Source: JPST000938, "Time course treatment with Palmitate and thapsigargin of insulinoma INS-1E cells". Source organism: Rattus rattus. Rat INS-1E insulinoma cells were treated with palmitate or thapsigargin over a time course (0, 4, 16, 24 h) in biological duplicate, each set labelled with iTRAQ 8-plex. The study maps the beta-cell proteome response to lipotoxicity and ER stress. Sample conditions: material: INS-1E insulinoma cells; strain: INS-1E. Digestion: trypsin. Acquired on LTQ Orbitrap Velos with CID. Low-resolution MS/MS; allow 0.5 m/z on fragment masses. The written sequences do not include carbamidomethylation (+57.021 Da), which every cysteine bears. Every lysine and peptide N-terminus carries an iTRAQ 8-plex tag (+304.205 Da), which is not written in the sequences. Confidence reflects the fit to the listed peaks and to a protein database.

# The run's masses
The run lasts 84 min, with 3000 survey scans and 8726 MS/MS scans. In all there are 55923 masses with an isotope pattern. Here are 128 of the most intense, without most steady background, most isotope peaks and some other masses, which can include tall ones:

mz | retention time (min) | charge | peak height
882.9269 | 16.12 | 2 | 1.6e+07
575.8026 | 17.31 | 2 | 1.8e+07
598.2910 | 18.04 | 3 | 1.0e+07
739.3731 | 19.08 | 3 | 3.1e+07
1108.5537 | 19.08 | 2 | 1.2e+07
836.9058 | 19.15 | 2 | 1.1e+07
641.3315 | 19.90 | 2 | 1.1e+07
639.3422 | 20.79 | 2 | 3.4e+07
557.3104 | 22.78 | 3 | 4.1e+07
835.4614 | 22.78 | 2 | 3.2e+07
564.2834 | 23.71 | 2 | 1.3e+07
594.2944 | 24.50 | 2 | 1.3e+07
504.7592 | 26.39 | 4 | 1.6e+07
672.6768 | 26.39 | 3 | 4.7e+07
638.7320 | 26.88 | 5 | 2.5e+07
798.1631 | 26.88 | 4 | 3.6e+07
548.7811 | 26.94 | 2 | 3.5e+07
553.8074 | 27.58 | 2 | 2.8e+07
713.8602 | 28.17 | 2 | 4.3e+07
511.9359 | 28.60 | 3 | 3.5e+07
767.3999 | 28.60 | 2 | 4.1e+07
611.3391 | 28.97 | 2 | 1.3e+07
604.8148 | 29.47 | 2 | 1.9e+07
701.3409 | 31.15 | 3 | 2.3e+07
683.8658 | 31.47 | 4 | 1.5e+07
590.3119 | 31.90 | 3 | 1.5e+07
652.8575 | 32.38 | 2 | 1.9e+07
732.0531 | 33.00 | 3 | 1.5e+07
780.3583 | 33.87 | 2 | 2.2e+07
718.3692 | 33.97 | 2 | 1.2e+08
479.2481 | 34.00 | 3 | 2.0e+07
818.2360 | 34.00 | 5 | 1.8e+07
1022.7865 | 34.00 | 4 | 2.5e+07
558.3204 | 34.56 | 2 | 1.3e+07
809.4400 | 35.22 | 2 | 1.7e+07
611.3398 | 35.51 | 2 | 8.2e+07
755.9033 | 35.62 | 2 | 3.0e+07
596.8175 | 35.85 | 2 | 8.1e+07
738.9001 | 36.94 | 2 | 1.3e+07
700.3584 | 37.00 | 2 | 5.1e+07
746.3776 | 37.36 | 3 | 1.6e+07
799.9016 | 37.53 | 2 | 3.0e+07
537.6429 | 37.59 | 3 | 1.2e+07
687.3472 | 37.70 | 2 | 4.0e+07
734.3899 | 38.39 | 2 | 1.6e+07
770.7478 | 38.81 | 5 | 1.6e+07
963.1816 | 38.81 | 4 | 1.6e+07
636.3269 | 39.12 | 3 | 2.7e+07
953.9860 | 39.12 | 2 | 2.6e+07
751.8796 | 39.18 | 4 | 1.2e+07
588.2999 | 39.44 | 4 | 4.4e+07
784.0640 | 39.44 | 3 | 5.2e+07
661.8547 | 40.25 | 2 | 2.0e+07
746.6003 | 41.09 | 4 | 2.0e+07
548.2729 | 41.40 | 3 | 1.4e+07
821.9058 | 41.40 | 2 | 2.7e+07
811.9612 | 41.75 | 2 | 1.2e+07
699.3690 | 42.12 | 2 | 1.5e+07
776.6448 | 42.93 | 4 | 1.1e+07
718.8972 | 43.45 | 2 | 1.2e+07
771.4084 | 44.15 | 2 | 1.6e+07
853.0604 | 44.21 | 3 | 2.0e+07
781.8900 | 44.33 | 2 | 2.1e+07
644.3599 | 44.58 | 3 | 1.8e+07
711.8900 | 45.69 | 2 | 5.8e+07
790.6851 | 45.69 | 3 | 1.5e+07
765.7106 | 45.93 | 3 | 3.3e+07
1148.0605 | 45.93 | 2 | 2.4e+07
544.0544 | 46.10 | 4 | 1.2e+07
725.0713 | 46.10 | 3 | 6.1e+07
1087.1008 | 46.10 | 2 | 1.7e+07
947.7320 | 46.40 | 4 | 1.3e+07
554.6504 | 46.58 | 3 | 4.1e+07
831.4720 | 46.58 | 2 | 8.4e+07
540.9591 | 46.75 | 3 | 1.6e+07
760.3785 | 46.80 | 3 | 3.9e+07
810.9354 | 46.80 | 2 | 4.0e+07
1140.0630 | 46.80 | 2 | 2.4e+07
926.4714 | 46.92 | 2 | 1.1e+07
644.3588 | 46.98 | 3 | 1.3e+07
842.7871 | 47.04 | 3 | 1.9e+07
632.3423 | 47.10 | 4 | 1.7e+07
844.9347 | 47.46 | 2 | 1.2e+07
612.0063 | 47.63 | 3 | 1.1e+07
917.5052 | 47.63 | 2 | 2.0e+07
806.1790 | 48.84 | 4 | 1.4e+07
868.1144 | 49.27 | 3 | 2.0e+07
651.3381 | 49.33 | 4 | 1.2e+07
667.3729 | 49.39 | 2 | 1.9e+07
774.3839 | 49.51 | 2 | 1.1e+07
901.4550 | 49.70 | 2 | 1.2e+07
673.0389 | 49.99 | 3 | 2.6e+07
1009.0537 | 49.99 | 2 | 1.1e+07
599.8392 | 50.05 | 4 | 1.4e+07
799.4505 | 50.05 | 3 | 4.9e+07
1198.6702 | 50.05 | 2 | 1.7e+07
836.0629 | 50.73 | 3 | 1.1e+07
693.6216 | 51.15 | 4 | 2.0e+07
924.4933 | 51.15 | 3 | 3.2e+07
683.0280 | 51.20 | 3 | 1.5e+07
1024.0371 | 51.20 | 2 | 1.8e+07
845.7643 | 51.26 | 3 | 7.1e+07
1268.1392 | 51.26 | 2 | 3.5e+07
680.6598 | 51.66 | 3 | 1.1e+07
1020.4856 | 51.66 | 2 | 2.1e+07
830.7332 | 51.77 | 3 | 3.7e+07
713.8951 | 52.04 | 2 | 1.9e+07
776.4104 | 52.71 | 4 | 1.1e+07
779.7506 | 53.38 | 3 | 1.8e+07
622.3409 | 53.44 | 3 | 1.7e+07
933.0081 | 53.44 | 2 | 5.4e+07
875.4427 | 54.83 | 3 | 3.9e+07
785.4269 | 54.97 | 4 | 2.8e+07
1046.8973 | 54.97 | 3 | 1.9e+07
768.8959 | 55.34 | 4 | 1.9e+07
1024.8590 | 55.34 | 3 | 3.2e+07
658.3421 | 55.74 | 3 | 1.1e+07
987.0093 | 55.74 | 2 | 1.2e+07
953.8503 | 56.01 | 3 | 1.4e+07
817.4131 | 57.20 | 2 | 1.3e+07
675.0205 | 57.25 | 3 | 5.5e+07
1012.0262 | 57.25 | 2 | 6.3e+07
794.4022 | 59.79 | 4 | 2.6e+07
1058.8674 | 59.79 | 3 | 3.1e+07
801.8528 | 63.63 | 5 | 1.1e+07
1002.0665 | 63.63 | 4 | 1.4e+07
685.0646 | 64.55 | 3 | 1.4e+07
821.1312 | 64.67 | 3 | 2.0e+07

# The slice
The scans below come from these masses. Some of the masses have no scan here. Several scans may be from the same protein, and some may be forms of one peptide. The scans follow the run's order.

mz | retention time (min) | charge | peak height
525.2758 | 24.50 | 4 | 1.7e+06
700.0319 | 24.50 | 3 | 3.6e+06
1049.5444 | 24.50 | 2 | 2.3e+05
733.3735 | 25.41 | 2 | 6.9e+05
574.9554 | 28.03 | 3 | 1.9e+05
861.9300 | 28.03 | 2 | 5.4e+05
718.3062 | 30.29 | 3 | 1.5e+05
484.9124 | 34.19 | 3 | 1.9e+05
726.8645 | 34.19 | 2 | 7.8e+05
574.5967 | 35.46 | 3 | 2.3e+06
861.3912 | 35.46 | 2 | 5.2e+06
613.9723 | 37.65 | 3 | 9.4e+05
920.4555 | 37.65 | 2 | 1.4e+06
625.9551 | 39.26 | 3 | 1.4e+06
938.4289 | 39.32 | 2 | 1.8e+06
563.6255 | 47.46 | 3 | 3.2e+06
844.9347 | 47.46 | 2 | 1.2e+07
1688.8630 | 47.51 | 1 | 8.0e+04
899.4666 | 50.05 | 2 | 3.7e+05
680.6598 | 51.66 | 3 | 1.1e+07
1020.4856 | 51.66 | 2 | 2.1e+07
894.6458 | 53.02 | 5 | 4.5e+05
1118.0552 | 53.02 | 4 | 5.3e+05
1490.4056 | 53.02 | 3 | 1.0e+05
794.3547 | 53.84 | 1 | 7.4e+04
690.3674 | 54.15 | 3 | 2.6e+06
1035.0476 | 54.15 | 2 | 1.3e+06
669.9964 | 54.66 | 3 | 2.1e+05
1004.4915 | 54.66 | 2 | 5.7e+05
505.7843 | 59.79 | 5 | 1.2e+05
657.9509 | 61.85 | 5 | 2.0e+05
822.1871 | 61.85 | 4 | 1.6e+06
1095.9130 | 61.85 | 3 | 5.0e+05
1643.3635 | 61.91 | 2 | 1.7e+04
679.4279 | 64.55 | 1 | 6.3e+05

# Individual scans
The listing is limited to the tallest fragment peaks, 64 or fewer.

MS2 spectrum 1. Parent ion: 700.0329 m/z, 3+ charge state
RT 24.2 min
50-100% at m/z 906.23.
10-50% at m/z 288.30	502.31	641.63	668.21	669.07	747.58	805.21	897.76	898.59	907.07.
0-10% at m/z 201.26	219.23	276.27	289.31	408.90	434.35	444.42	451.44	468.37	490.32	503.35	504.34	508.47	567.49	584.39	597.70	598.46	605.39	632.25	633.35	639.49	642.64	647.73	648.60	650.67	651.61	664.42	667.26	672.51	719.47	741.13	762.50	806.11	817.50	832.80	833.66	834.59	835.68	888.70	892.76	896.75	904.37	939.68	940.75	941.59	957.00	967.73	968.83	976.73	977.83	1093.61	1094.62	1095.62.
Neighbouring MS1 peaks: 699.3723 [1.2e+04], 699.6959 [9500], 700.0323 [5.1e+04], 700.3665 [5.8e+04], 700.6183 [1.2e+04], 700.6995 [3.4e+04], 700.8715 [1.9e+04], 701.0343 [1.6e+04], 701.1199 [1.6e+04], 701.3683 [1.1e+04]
Assigned peaks: y2 at 288.30, y4 at 490.32, y5 at 605.39, y7 at 817.50, y12++ at 832.80, b1 at 434.35, b3 at 633.35, b4 at 762.50, b6++ at 641.63, b8++ at 747.58, b9++ at 805.21, b11++ at 906.23
Match: EAQEKSPDDSDLR
Match confidence: 99%
Protein: Rho GTPase-activating protein 18 (Arhgap18, A6JPF6, Rattus norvegicus)

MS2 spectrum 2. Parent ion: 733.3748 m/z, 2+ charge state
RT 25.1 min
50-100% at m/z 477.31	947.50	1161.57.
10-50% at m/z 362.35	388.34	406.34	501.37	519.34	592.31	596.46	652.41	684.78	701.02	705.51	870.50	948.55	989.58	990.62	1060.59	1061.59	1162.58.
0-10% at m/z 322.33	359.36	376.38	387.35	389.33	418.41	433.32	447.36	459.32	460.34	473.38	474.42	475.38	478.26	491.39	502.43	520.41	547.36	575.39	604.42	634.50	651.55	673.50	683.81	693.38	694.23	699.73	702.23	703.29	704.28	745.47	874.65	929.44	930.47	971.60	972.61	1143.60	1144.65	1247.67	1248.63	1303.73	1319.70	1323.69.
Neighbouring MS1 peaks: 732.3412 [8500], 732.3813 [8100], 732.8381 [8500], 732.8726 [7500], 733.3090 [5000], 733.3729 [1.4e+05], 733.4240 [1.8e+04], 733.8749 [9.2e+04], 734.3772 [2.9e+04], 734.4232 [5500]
Assigned peaks: y3 at 376.38, y4 at 477.31, y5 at 592.31, y8 at 947.50, y9 at 1060.59, b1 at 406.34, b2 at 519.34, b4 at 745.47, b5 at 874.65, b6 at 989.58, y4-H2O at 459.32, y5-NH3 at 575.39, y6-H2O at 703.29, y6-NH3 at 704.28, y8-H2O at 929.44, y8-NH3 at 930.47, b2-H2O at 501.37, b6-H2O at 971.60, a2 at 491.39, y4 iso1 at 478.26, b2 iso1 at 520.41, y8 iso1 at 948.55, b6-H2O iso1 at 972.61, b6 iso1 at 990.62, y9 iso1 at 1061.59
Match: TLPEEDTSNR
Match confidence: 99%
Protein: F-box only protein 6 (Fbxo6, Q923V4, Rattus norvegicus)

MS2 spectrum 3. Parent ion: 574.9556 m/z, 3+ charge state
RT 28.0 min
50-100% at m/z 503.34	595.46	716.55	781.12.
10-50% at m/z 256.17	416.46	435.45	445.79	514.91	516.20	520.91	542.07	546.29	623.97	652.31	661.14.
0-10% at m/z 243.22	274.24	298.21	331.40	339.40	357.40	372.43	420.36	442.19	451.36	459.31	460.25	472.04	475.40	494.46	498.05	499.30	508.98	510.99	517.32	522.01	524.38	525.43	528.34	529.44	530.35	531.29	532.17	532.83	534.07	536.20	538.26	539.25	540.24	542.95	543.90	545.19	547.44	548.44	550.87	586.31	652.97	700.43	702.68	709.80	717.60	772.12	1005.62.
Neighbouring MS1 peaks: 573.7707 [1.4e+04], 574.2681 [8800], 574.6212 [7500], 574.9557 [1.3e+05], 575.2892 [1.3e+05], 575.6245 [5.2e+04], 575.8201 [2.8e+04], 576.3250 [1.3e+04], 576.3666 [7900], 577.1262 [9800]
Assigned peaks: y6 at 534.07, b6++ at 445.79, b7 at 1005.62, b7++ at 503.34, b9++ at 595.46, b10++ at 623.97, b11++ at 652.31, b12++ at 716.55, b13++ at 781.12, y3-H2O at 274.24, y6-H2O at 516.20, y6-H2O iso1 at 517.32
Match: RAESAADLAGGQEGS
Match confidence: 99%
Protein: Zinc finger protein 280D (Zfp280d, A0ABK0LVH6, Rattus norvegicus)

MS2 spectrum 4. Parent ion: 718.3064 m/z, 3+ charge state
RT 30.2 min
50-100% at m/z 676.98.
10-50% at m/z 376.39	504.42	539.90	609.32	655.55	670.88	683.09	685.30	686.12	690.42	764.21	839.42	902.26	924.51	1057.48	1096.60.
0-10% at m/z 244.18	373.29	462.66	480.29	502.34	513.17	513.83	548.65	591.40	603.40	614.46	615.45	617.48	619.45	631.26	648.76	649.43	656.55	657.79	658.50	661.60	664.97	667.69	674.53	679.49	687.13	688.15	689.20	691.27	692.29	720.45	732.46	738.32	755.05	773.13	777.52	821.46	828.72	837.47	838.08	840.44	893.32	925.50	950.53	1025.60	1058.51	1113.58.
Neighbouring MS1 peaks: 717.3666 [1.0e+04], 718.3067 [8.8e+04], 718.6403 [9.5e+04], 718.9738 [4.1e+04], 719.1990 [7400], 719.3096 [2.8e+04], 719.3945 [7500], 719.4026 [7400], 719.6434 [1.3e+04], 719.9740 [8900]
Assigned peaks: nothing assigned
Match: unidentified

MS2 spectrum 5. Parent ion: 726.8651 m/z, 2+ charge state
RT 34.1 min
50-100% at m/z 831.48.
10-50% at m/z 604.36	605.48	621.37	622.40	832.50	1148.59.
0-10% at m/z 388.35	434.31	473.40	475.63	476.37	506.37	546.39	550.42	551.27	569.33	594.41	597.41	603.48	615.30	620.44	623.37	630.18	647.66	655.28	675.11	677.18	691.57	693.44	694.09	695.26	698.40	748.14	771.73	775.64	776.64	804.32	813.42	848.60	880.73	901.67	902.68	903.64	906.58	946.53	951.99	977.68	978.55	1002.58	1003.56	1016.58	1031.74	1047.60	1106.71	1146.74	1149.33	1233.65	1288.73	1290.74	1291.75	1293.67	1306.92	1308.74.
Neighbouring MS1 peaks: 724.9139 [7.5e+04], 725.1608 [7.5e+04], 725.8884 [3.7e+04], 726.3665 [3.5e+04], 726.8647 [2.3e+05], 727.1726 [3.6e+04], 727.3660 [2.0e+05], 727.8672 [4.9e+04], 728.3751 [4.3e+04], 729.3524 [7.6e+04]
Assigned peaks: y4 at 476.37, y5 at 605.48, y7 at 831.48, y8 at 946.53, y9 at 1047.60, b3 at 622.40, b5 at 848.60, b6 at 977.68, y7-H2O at 813.42, b3-H2O at 604.36, b7-H2O at 1016.58, a3 at 594.41, b3 iso1 at 623.37, y7 iso1 at 832.50, b6 iso1 at 978.55
Match: TTDPEEGFPR
Match confidence: 98%
Protein: Nuclear factor of activated T-cells 1 (Nfatc1, A0ABK0LCC3, Rattus norvegicus)

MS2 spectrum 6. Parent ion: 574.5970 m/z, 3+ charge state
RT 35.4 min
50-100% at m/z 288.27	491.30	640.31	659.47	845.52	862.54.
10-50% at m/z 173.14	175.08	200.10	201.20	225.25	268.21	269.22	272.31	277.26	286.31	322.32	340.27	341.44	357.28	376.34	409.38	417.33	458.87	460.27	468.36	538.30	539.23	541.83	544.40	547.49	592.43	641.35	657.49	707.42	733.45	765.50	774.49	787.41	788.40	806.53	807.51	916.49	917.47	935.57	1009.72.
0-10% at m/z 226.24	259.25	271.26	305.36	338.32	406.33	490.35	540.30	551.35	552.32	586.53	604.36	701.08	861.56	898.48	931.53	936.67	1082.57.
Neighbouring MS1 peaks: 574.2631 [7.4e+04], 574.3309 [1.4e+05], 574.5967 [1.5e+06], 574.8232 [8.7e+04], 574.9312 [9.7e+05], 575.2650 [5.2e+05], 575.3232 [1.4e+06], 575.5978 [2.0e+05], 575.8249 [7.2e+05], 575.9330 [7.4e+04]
Assigned peaks: y1 at 175.08, y2 at 322.32, y3 at 409.38, y5 at 640.31, y6 at 787.41, y7 at 916.49, y7++ at 458.87, b1 at 406.33, b3 at 592.43, b4 at 707.42, b5 at 806.53, b6 at 935.57, b6++ at 468.36, b7 at 1082.57, b7++ at 541.83, b9++ at 657.49, b10++ at 701.08, b11++ at 774.49, y4-H2O at 551.35, y4-NH3 at 552.32, b11-H2O++ at 765.50, y5 iso1 at 641.35, b5 iso1 at 807.51, y7 iso1 at 917.47, b6 iso1 at 936.67
Match: TGEDVEM[Oxidation]ACSFR
Match confidence: 99%
Protein: Ig-like domain-containing protein (A0ABK0LXE8, Rattus norvegicus)

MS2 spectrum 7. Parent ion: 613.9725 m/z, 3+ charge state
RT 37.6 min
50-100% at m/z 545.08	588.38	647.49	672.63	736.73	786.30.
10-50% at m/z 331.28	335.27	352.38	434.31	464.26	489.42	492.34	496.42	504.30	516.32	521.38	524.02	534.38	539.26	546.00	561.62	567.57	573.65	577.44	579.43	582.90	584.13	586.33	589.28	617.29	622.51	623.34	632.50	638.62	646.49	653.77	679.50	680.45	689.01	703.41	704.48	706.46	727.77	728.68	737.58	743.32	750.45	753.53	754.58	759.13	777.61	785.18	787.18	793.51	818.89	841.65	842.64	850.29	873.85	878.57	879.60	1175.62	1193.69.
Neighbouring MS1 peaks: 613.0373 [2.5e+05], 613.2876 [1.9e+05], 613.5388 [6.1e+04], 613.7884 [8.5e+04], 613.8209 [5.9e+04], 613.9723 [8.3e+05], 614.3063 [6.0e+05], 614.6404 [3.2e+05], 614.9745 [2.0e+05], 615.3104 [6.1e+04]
Assigned peaks: y2 at 335.27, y3 at 464.26, y4 at 577.44, y5 at 706.46, y6 at 793.51, y10 at 1193.69, y12++ at 704.48, b2 at 534.38, b3 at 647.49, b9++ at 632.50, b10++ at 689.01, b11++ at 753.53
Match: QTLPSDTSELECR
Match confidence: 99%
Protein: Wiskott-Aldrich syndrome protein family member (Wasf2, Q5FWU0, Rattus norvegicus)

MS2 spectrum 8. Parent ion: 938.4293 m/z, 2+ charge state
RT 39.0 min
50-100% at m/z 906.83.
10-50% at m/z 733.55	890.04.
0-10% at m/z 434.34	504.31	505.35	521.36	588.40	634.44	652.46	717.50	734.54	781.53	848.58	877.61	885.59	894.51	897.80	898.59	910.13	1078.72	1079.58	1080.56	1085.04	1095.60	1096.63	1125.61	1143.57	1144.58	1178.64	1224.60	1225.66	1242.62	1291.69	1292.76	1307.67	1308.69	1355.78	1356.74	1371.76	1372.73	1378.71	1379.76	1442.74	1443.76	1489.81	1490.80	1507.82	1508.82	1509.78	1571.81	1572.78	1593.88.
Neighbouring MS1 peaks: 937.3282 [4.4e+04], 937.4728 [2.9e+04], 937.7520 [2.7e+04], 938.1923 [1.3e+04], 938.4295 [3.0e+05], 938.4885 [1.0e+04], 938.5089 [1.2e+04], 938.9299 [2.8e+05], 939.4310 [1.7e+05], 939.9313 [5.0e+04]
Assigned peaks: y3 at 521.36, y5 at 733.55, y8 at 1095.60, y11 at 1442.74, b1 at 434.34, b2 at 505.35, b3 at 652.46, b7 at 1143.57, b8 at 1242.62, b9 at 1355.78, y3-NH3 at 504.31, y5 iso1 at 734.54, y8 iso1 at 1096.63, b7 iso1 at 1144.58, b9 iso1 at 1356.74, y11 iso1 at 1443.76
Match: EAM[Oxidation]ECSDVIW[Dioxidation]QR
Match confidence: 85%
Protein: LanC like glutathione S-transferase 2 (Lancl2, A0ABK0LJ32, Rattus norvegicus)

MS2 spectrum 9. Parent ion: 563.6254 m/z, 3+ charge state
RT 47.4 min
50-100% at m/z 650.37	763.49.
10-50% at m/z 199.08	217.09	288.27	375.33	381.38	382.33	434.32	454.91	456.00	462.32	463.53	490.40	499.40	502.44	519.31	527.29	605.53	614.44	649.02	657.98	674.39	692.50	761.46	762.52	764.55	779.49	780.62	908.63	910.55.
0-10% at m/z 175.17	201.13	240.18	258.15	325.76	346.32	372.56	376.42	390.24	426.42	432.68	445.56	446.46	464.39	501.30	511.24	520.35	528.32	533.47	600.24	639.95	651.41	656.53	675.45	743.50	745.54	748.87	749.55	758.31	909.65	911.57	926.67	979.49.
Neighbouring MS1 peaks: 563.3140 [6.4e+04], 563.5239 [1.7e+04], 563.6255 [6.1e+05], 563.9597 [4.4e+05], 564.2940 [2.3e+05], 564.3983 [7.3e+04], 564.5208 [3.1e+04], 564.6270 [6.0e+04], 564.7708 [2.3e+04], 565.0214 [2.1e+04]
Assigned peaks: y1 at 175.17, y2 at 288.27, y3 at 375.33, y4 at 462.32, y6 at 692.50, y7 at 779.49, y7++ at 390.24, b1 at 434.32, b3 at 650.37, b4 at 763.49, b5 at 910.55, b5++ at 456.00, b6++ at 499.40, b8++ at 614.44, b9++ at 657.98, y6-H2O at 674.39, y7-H2O++ at 381.38, y8-H2O++ at 454.91, b4-H2O at 745.54, b6-H2O++ at 490.40, b8-H2O++ at 605.53, b9-H2O++ at 649.02, y3 iso1 at 376.42, b3 iso1 at 651.41, y6-H2O iso1 at 675.45, b4 iso1 at 764.55, y7 iso1 at 780.62, b5 iso1 at 911.57
Match: ETDLFSETSSIR
Match confidence: 99%
Protein: Elongator complex protein 1 (Elp1, Q8VHU4, Rattus norvegicus)

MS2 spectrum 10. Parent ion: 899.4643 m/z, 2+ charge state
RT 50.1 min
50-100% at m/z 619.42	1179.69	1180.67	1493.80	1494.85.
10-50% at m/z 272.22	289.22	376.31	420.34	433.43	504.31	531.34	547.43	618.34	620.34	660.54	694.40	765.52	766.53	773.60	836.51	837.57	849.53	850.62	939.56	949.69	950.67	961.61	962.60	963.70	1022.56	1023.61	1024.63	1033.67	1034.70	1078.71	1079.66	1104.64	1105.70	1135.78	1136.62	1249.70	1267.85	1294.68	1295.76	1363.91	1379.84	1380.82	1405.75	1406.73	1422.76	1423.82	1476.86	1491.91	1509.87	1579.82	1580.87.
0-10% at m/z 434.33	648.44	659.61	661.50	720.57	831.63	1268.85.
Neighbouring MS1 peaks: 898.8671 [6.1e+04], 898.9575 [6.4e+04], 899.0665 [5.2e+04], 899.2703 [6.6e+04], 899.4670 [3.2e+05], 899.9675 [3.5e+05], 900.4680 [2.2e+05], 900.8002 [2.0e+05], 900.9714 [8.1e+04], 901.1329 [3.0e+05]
Assigned peaks: y2 at 289.22, y4 at 531.34, y5 at 694.40, y6 at 765.52, y7 at 836.51, y8 at 949.69, y9 at 1078.71, y10 at 1179.69, y11 at 1294.68, y12 at 1422.76, b1 at 376.31, b2 at 504.31, b3 at 619.42, b4 at 720.57, b5 at 849.53, b6 at 962.60, b7 at 1033.67, b8 at 1104.64, b9 at 1267.85, b10 at 1380.82, b11 at 1509.87, y2-NH3 at 272.22, y12-NH3 at 1405.75, b5-H2O at 831.63, b9-H2O at 1249.70, b11-H2O at 1491.91, b3 iso1 at 620.34, y6 iso1 at 766.53, y7 iso1 at 837.57, b5 iso1 at 850.62, y8 iso1 at 950.67, b6 iso1 at 963.70, b7 iso1 at 1034.70, y9 iso1 at 1079.66, b8 iso1 at 1105.70, y10 iso1 at 1180.67, b9 iso1 at 1268.85, y11 iso1 at 1295.76, y12-NH3 iso1 at 1406.73, y12 iso1 at 1423.82
Match: AQDTELAAYLENR
Match confidence: 99%
Protein: Diacylglycerol kinase zeta (Dgkz, O08560, Rattus norvegicus)

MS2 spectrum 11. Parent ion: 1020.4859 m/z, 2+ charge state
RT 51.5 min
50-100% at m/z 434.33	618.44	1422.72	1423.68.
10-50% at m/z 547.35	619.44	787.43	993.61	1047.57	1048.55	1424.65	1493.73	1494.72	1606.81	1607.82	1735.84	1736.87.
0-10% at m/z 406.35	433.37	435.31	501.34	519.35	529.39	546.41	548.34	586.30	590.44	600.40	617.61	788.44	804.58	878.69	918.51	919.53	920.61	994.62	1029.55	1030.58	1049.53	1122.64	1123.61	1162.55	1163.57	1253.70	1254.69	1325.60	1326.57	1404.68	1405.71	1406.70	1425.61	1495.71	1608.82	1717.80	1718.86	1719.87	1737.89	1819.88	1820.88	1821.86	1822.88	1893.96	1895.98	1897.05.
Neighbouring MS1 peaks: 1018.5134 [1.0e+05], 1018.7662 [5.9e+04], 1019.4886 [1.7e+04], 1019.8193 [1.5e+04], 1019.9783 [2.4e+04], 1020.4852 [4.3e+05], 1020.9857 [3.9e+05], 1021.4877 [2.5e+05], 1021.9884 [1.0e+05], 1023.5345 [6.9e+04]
Assigned peaks: y4 at 586.30, y5 at 804.58, y6 at 918.51, y7 at 1047.57, y8 at 1162.55, y9 at 1325.60, y10 at 1422.72, y11 at 1493.73, y12 at 1606.81, b1 at 434.33, b2 at 547.35, b3 at 618.44, b5 at 878.69, b6 at 993.61, b7 at 1122.64, y5-NH3 at 787.43, y7-H2O at 1029.55, y10-H2O at 1404.68, y10-NH3 at 1405.71, b2-H2O at 529.39, b3-H2O at 600.40, a1 at 406.35, a2 at 519.35, a3 at 590.44, a11 at 1736.87, b1 iso1 at 435.31, b2 iso1 at 548.34, b3 iso1 at 619.44, y5-NH3 iso1 at 788.44, y6 iso1 at 919.53, b6 iso1 at 994.62, y7 iso1 at 1048.55, b7 iso1 at 1123.61, y8 iso1 at 1163.57, y9 iso1 at 1326.57, y10-NH3 iso1 at 1406.70, y10 iso1 at 1423.68, y11 iso1 at 1494.72, y12 iso1 at 1607.82
Match: ELAPYDENW[Dioxidation]FYTR
Match confidence: 90%
Protein: Small ribosomal subunit protein eS19 (Rps19, P17074, Rattus norvegicus)

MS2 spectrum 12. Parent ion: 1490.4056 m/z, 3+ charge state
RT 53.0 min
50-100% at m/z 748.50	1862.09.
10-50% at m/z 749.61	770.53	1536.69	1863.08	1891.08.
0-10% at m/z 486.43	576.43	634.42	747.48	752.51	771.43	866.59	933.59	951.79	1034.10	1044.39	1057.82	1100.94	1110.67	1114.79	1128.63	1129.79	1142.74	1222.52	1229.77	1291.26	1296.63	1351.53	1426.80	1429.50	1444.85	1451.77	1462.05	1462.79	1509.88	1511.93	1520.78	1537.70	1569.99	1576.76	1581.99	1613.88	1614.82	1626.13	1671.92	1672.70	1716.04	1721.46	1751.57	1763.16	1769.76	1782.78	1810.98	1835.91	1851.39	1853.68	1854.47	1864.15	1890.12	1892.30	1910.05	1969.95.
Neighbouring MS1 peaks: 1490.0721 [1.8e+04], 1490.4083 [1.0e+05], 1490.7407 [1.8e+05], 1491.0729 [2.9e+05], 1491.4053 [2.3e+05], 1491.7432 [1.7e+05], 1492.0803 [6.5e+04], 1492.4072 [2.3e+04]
Assigned peaks: y5 at 576.43, y7 at 770.53, y8 at 933.59, y10 at 1222.52, y11 at 1351.53, y13 at 1536.69, b4 at 748.50, b8 at 1128.63, b12 at 1613.88, b14 at 1890.12, y7-H2O at 752.51, b8-H2O at 1110.67, b4 iso1 at 749.61, y7 iso1 at 771.43, b8 iso1 at 1129.79, y13 iso1 at 1537.70
Match: VQTDPPSVPICDLYPNGVFPKGQECEYPPTQDGR
Match confidence: 90%
Protein: Methionine aminopeptidase 2 (Metap2, P38062, Rattus norvegicus)

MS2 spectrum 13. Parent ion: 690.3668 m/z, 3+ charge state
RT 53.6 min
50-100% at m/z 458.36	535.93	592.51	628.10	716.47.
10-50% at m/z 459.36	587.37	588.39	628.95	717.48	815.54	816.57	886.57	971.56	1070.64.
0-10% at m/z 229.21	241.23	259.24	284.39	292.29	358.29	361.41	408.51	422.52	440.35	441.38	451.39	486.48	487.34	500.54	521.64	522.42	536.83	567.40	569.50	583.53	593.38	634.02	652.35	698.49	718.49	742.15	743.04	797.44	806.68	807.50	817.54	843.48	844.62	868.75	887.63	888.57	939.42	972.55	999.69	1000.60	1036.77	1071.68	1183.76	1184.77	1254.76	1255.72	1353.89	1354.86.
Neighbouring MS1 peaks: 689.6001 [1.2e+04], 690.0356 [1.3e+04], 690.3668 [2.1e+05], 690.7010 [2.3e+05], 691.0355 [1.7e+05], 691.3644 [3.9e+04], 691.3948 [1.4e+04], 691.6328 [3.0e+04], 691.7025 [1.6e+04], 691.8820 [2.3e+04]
Assigned peaks: y4 at 458.36, y5 at 587.37, y6 at 716.47, y7 at 815.54, y8 at 886.57, y9 at 999.69, b2 at 567.40, b4 at 843.48, b5 at 971.56, b5++ at 486.48, b6 at 1070.64, b6++ at 535.93, b7 at 1183.76, b7++ at 592.51, b8 at 1254.76, b8++ at 628.10, b10++ at 742.15, b11++ at 806.68, y6-H2O at 698.49, y4 iso1 at 459.36, y5 iso1 at 588.39, y6 iso1 at 717.48, y7 iso1 at 816.57, b4 iso1 at 844.62, y8 iso1 at 887.63, b5 iso1 at 972.55, y9 iso1 at 1000.60, b6 iso1 at 1071.68, b7 iso1 at 1184.77, b8 iso1 at 1255.72
Match: DM[Oxidation]LYQVLAVEEPSVR
Match confidence: 99%
Protein: Sepiapterin reductase (Spr, P18297, Rattus norvegicus)

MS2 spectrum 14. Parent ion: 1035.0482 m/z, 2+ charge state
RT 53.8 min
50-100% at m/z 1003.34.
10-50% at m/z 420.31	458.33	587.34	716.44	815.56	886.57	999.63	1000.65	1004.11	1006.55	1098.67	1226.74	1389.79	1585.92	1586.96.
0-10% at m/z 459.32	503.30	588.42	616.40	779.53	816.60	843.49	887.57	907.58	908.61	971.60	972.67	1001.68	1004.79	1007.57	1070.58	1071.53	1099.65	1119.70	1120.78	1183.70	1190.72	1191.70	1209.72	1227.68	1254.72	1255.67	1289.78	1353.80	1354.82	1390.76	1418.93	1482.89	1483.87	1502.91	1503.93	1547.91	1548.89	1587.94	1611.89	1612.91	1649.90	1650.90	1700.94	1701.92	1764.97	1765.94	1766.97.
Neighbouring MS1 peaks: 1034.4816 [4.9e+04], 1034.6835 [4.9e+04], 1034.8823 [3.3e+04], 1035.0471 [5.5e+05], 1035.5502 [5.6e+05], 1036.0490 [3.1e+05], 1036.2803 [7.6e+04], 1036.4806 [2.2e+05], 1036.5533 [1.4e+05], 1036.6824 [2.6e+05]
The same neutral mass as scan 13, in a different charge state and at about the same time. Shared peaks include scan 13's b7, b8, y4, y5, y6, y7, y8 and y9.
Assigned peaks: y4 at 458.33, y5 at 587.34, y6 at 716.44, y7 at 815.56, y8 at 886.57, y9 at 999.63, y10 at 1098.67, y11 at 1226.74, y12 at 1389.79, y13 at 1502.91, y14 at 1649.90, b1 at 420.31, b4 at 843.49, b5 at 971.60, b6 at 1070.58, b7 at 1183.70, b8 at 1254.72, b9 at 1353.80, b10 at 1482.89, b11 at 1611.89, y11-NH3 at 1209.72, y4 iso1 at 459.32, y5 iso1 at 588.42, y7 iso1 at 816.60, y8 iso1 at 887.57, b5 iso1 at 972.67, y9 iso1 at 1000.65, b6 iso1 at 1071.53, y10 iso1 at 1099.65, y11 iso1 at 1227.68, b8 iso1 at 1255.67, b9 iso1 at 1354.82, y12 iso1 at 1390.76, b10 iso1 at 1483.87, y13 iso1 at 1503.93, b11 iso1 at 1612.91
Match: DM[Oxidation]LYQVLAVEEPSVR
Match confidence: 99%
Protein: Sepiapterin reductase (Spr, P18297, Rattus norvegicus)

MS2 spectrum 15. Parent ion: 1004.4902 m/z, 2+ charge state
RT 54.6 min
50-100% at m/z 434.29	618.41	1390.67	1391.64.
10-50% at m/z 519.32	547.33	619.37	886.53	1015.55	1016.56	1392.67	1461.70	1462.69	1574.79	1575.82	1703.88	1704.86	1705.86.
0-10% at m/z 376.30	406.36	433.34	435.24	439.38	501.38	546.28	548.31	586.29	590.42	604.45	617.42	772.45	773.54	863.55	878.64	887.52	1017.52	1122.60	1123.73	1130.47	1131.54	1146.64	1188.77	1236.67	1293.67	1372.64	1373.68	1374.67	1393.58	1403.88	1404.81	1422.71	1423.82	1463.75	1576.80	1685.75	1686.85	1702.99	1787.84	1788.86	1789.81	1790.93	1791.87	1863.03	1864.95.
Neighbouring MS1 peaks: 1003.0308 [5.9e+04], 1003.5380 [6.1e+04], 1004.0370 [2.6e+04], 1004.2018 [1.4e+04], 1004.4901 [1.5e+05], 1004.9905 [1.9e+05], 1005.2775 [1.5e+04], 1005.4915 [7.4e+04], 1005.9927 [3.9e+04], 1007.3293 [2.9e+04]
Compared with scan 11, the neutral mass is about 31.99 Da lighter. Shared peaks include that scan's b1, b2, b3, b5, b7 and y4. Moved by the same mass: that scan's y5 to 772.45, y6 to 886.53, y7 to 1015.55, y8 to 1130.47, y9 to 1293.67.
Assigned peaks: y3 at 439.38, y4 at 586.29, y5 at 772.45, y6 at 886.53, y7 at 1015.55, y8 at 1130.47, y9 at 1293.67, y10 at 1390.67, y11 at 1461.70, y12 at 1574.79, b1 at 434.29, b2 at 547.33, b3 at 618.41, b5 at 878.64, b7 at 1122.60, b8 at 1236.67, b9 at 1422.71, y10-H2O at 1372.64, y10-NH3 at 1373.68, a1 at 406.36, a2 at 519.32, a3 at 590.42, a11 at 1704.86, b1 iso1 at 435.24, b2 iso1 at 548.31, b3 iso1 at 619.37, y6 iso1 at 887.52, y7 iso1 at 1016.56, b7 iso1 at 1123.73, y8 iso1 at 1131.54, y10-NH3 iso1 at 1374.67, y10 iso1 at 1391.64, b9 iso1 at 1423.82, y11 iso1 at 1462.69, y12 iso1 at 1575.82
Match: ELAPYDENWFYTR
Match confidence: 99%
Protein: Small ribosomal subunit protein eS19 (Rps19, P17074, Rattus norvegicus)

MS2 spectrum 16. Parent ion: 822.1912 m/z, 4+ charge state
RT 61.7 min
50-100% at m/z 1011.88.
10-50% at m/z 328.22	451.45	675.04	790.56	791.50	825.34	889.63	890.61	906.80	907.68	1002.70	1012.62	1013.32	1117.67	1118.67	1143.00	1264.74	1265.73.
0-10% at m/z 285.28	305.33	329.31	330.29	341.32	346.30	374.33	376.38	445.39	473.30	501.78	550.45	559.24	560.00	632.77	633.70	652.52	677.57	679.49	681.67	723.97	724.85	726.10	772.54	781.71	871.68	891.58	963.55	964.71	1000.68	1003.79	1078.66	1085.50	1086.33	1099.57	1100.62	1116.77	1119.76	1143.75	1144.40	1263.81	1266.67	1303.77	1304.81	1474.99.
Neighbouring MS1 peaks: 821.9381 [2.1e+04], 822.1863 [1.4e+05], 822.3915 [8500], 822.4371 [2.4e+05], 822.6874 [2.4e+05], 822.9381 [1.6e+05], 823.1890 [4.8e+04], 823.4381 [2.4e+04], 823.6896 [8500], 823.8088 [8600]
Assigned peaks: y1 at 451.45, y2 at 550.45, y3 at 679.49, y6 at 1078.66, y8 at 1303.77, y8++ at 652.52, y9++ at 726.10, y11++ at 825.34, y12++ at 906.80, y14++ at 1011.88, y14+++ at 675.04, y15++ at 1085.50, y16++ at 1143.00, b1 at 376.38, b4 at 677.57, b5 at 790.56, b6 at 889.63, b7 at 1002.70, b8 at 1117.67, b9 at 1264.74, b11 at 1474.99, b5-H2O at 772.54, b6-H2O at 871.68, b5 iso1 at 791.50, b6 iso1 at 890.61, b7 iso1 at 1003.79, b8 iso1 at 1118.67, b9 iso1 at 1265.73, y8 iso1 at 1304.81
Match: AEDGIVLDFPLYPTFPQDFHEVK
Match confidence: 90%
Protein: Phenazine biosynthesis-like domain-containing protein (Pbld, Q68G31, Rattus norvegicus)

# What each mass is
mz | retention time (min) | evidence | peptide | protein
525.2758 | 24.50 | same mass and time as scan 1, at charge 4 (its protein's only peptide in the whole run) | EAQEKSPDDSDLR | Arhgap18 (rests on one peptide)
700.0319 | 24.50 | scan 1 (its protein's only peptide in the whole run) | EAQEKSPDDSDLR | Arhgap18 (rests on one peptide)
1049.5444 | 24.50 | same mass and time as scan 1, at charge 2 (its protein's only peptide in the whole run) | EAQEKSPDDSDLR | Arhgap18 (rests on one peptide)
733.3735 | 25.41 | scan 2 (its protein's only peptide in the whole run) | TLPEEDTSNR | Fbxo6 (rests on one peptide)
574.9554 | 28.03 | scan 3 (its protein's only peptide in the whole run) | RAESAADLAGGQEGS | Zfp280d (rests on one peptide)
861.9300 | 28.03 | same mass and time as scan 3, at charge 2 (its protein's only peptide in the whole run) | RAESAADLAGGQEGS | Zfp280d (rests on one peptide)
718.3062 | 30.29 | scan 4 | not assigned | -
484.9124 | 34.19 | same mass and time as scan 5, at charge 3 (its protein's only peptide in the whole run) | TTDPEEGFPR | Nfatc1 (rests on one peptide)
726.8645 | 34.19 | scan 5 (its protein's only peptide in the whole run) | TTDPEEGFPR | Nfatc1 (rests on one peptide)
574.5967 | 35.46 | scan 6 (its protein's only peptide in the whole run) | TGEDVEM[Oxidation]ACSFR | Ig-like domain-containing protein (A0ABK0LXE8) (rests on one peptide)
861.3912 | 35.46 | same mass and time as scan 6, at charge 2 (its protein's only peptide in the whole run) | TGEDVEM[Oxidation]ACSFR | Ig-like domain-containing protein (A0ABK0LXE8) (rests on one peptide)
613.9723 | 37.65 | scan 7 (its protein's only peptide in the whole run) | QTLPSDTSELECR | Wasf2 (rests on one peptide)
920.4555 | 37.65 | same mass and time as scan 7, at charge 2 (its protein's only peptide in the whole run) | QTLPSDTSELECR | Wasf2 (rests on one peptide)
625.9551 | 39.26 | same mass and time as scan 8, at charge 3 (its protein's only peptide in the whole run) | EAM[Oxidation]ECSDVIW[Dioxidation]QR | Lancl2 (rests on one peptide)
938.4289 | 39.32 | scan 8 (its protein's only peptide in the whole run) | EAM[Oxidation]ECSDVIW[Dioxidation]QR | Lancl2 (rests on one peptide)
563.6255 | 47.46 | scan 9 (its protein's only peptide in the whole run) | ETDLFSETSSIR | Elp1 (rests on one peptide)
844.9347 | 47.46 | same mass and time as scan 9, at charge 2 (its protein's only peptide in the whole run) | ETDLFSETSSIR | Elp1 (rests on one peptide)
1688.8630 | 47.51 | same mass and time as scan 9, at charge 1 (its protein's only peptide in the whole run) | ETDLFSETSSIR | Elp1 (rests on one peptide)
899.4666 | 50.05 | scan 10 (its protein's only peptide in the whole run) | AQDTELAAYLENR | Dgkz (rests on one peptide)
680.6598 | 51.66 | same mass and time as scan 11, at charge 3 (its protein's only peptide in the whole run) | ELAPYDENW[Dioxidation]FYTR | Rps19 (rests on one peptide)
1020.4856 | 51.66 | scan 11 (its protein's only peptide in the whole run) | ELAPYDENW[Dioxidation]FYTR | Rps19 (rests on one peptide)
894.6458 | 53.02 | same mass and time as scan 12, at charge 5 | VQTDPPSVPICDLYPNGVFPKGQECEYPPTQDGR | Metap2
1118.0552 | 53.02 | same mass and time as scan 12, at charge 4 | VQTDPPSVPICDLYPNGVFPKGQECEYPPTQDGR | Metap2
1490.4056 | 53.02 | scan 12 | VQTDPPSVPICDLYPNGVFPKGQECEYPPTQDGR | Metap2
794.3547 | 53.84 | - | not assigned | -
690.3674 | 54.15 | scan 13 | DM[Oxidation]LYQVLAVEEPSVR | Spr
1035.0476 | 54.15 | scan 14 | DM[Oxidation]LYQVLAVEEPSVR | Spr
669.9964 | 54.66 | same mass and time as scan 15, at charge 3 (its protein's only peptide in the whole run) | ELAPYDENWFYTR | Rps19 (rests on one peptide)
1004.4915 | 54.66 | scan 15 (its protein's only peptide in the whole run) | ELAPYDENWFYTR | Rps19 (rests on one peptide)
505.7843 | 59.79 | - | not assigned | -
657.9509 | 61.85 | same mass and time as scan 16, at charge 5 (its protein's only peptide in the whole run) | AEDGIVLDFPLYPTFPQDFHEVK | Pbld (rests on one peptide)
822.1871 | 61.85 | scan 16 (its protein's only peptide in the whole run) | AEDGIVLDFPLYPTFPQDFHEVK | Pbld (rests on one peptide)
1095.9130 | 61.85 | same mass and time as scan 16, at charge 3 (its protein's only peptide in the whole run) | AEDGIVLDFPLYPTFPQDFHEVK | Pbld (rests on one peptide)
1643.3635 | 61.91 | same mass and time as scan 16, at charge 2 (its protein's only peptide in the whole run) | AEDGIVLDFPLYPTFPQDFHEVK | Pbld (rests on one peptide)
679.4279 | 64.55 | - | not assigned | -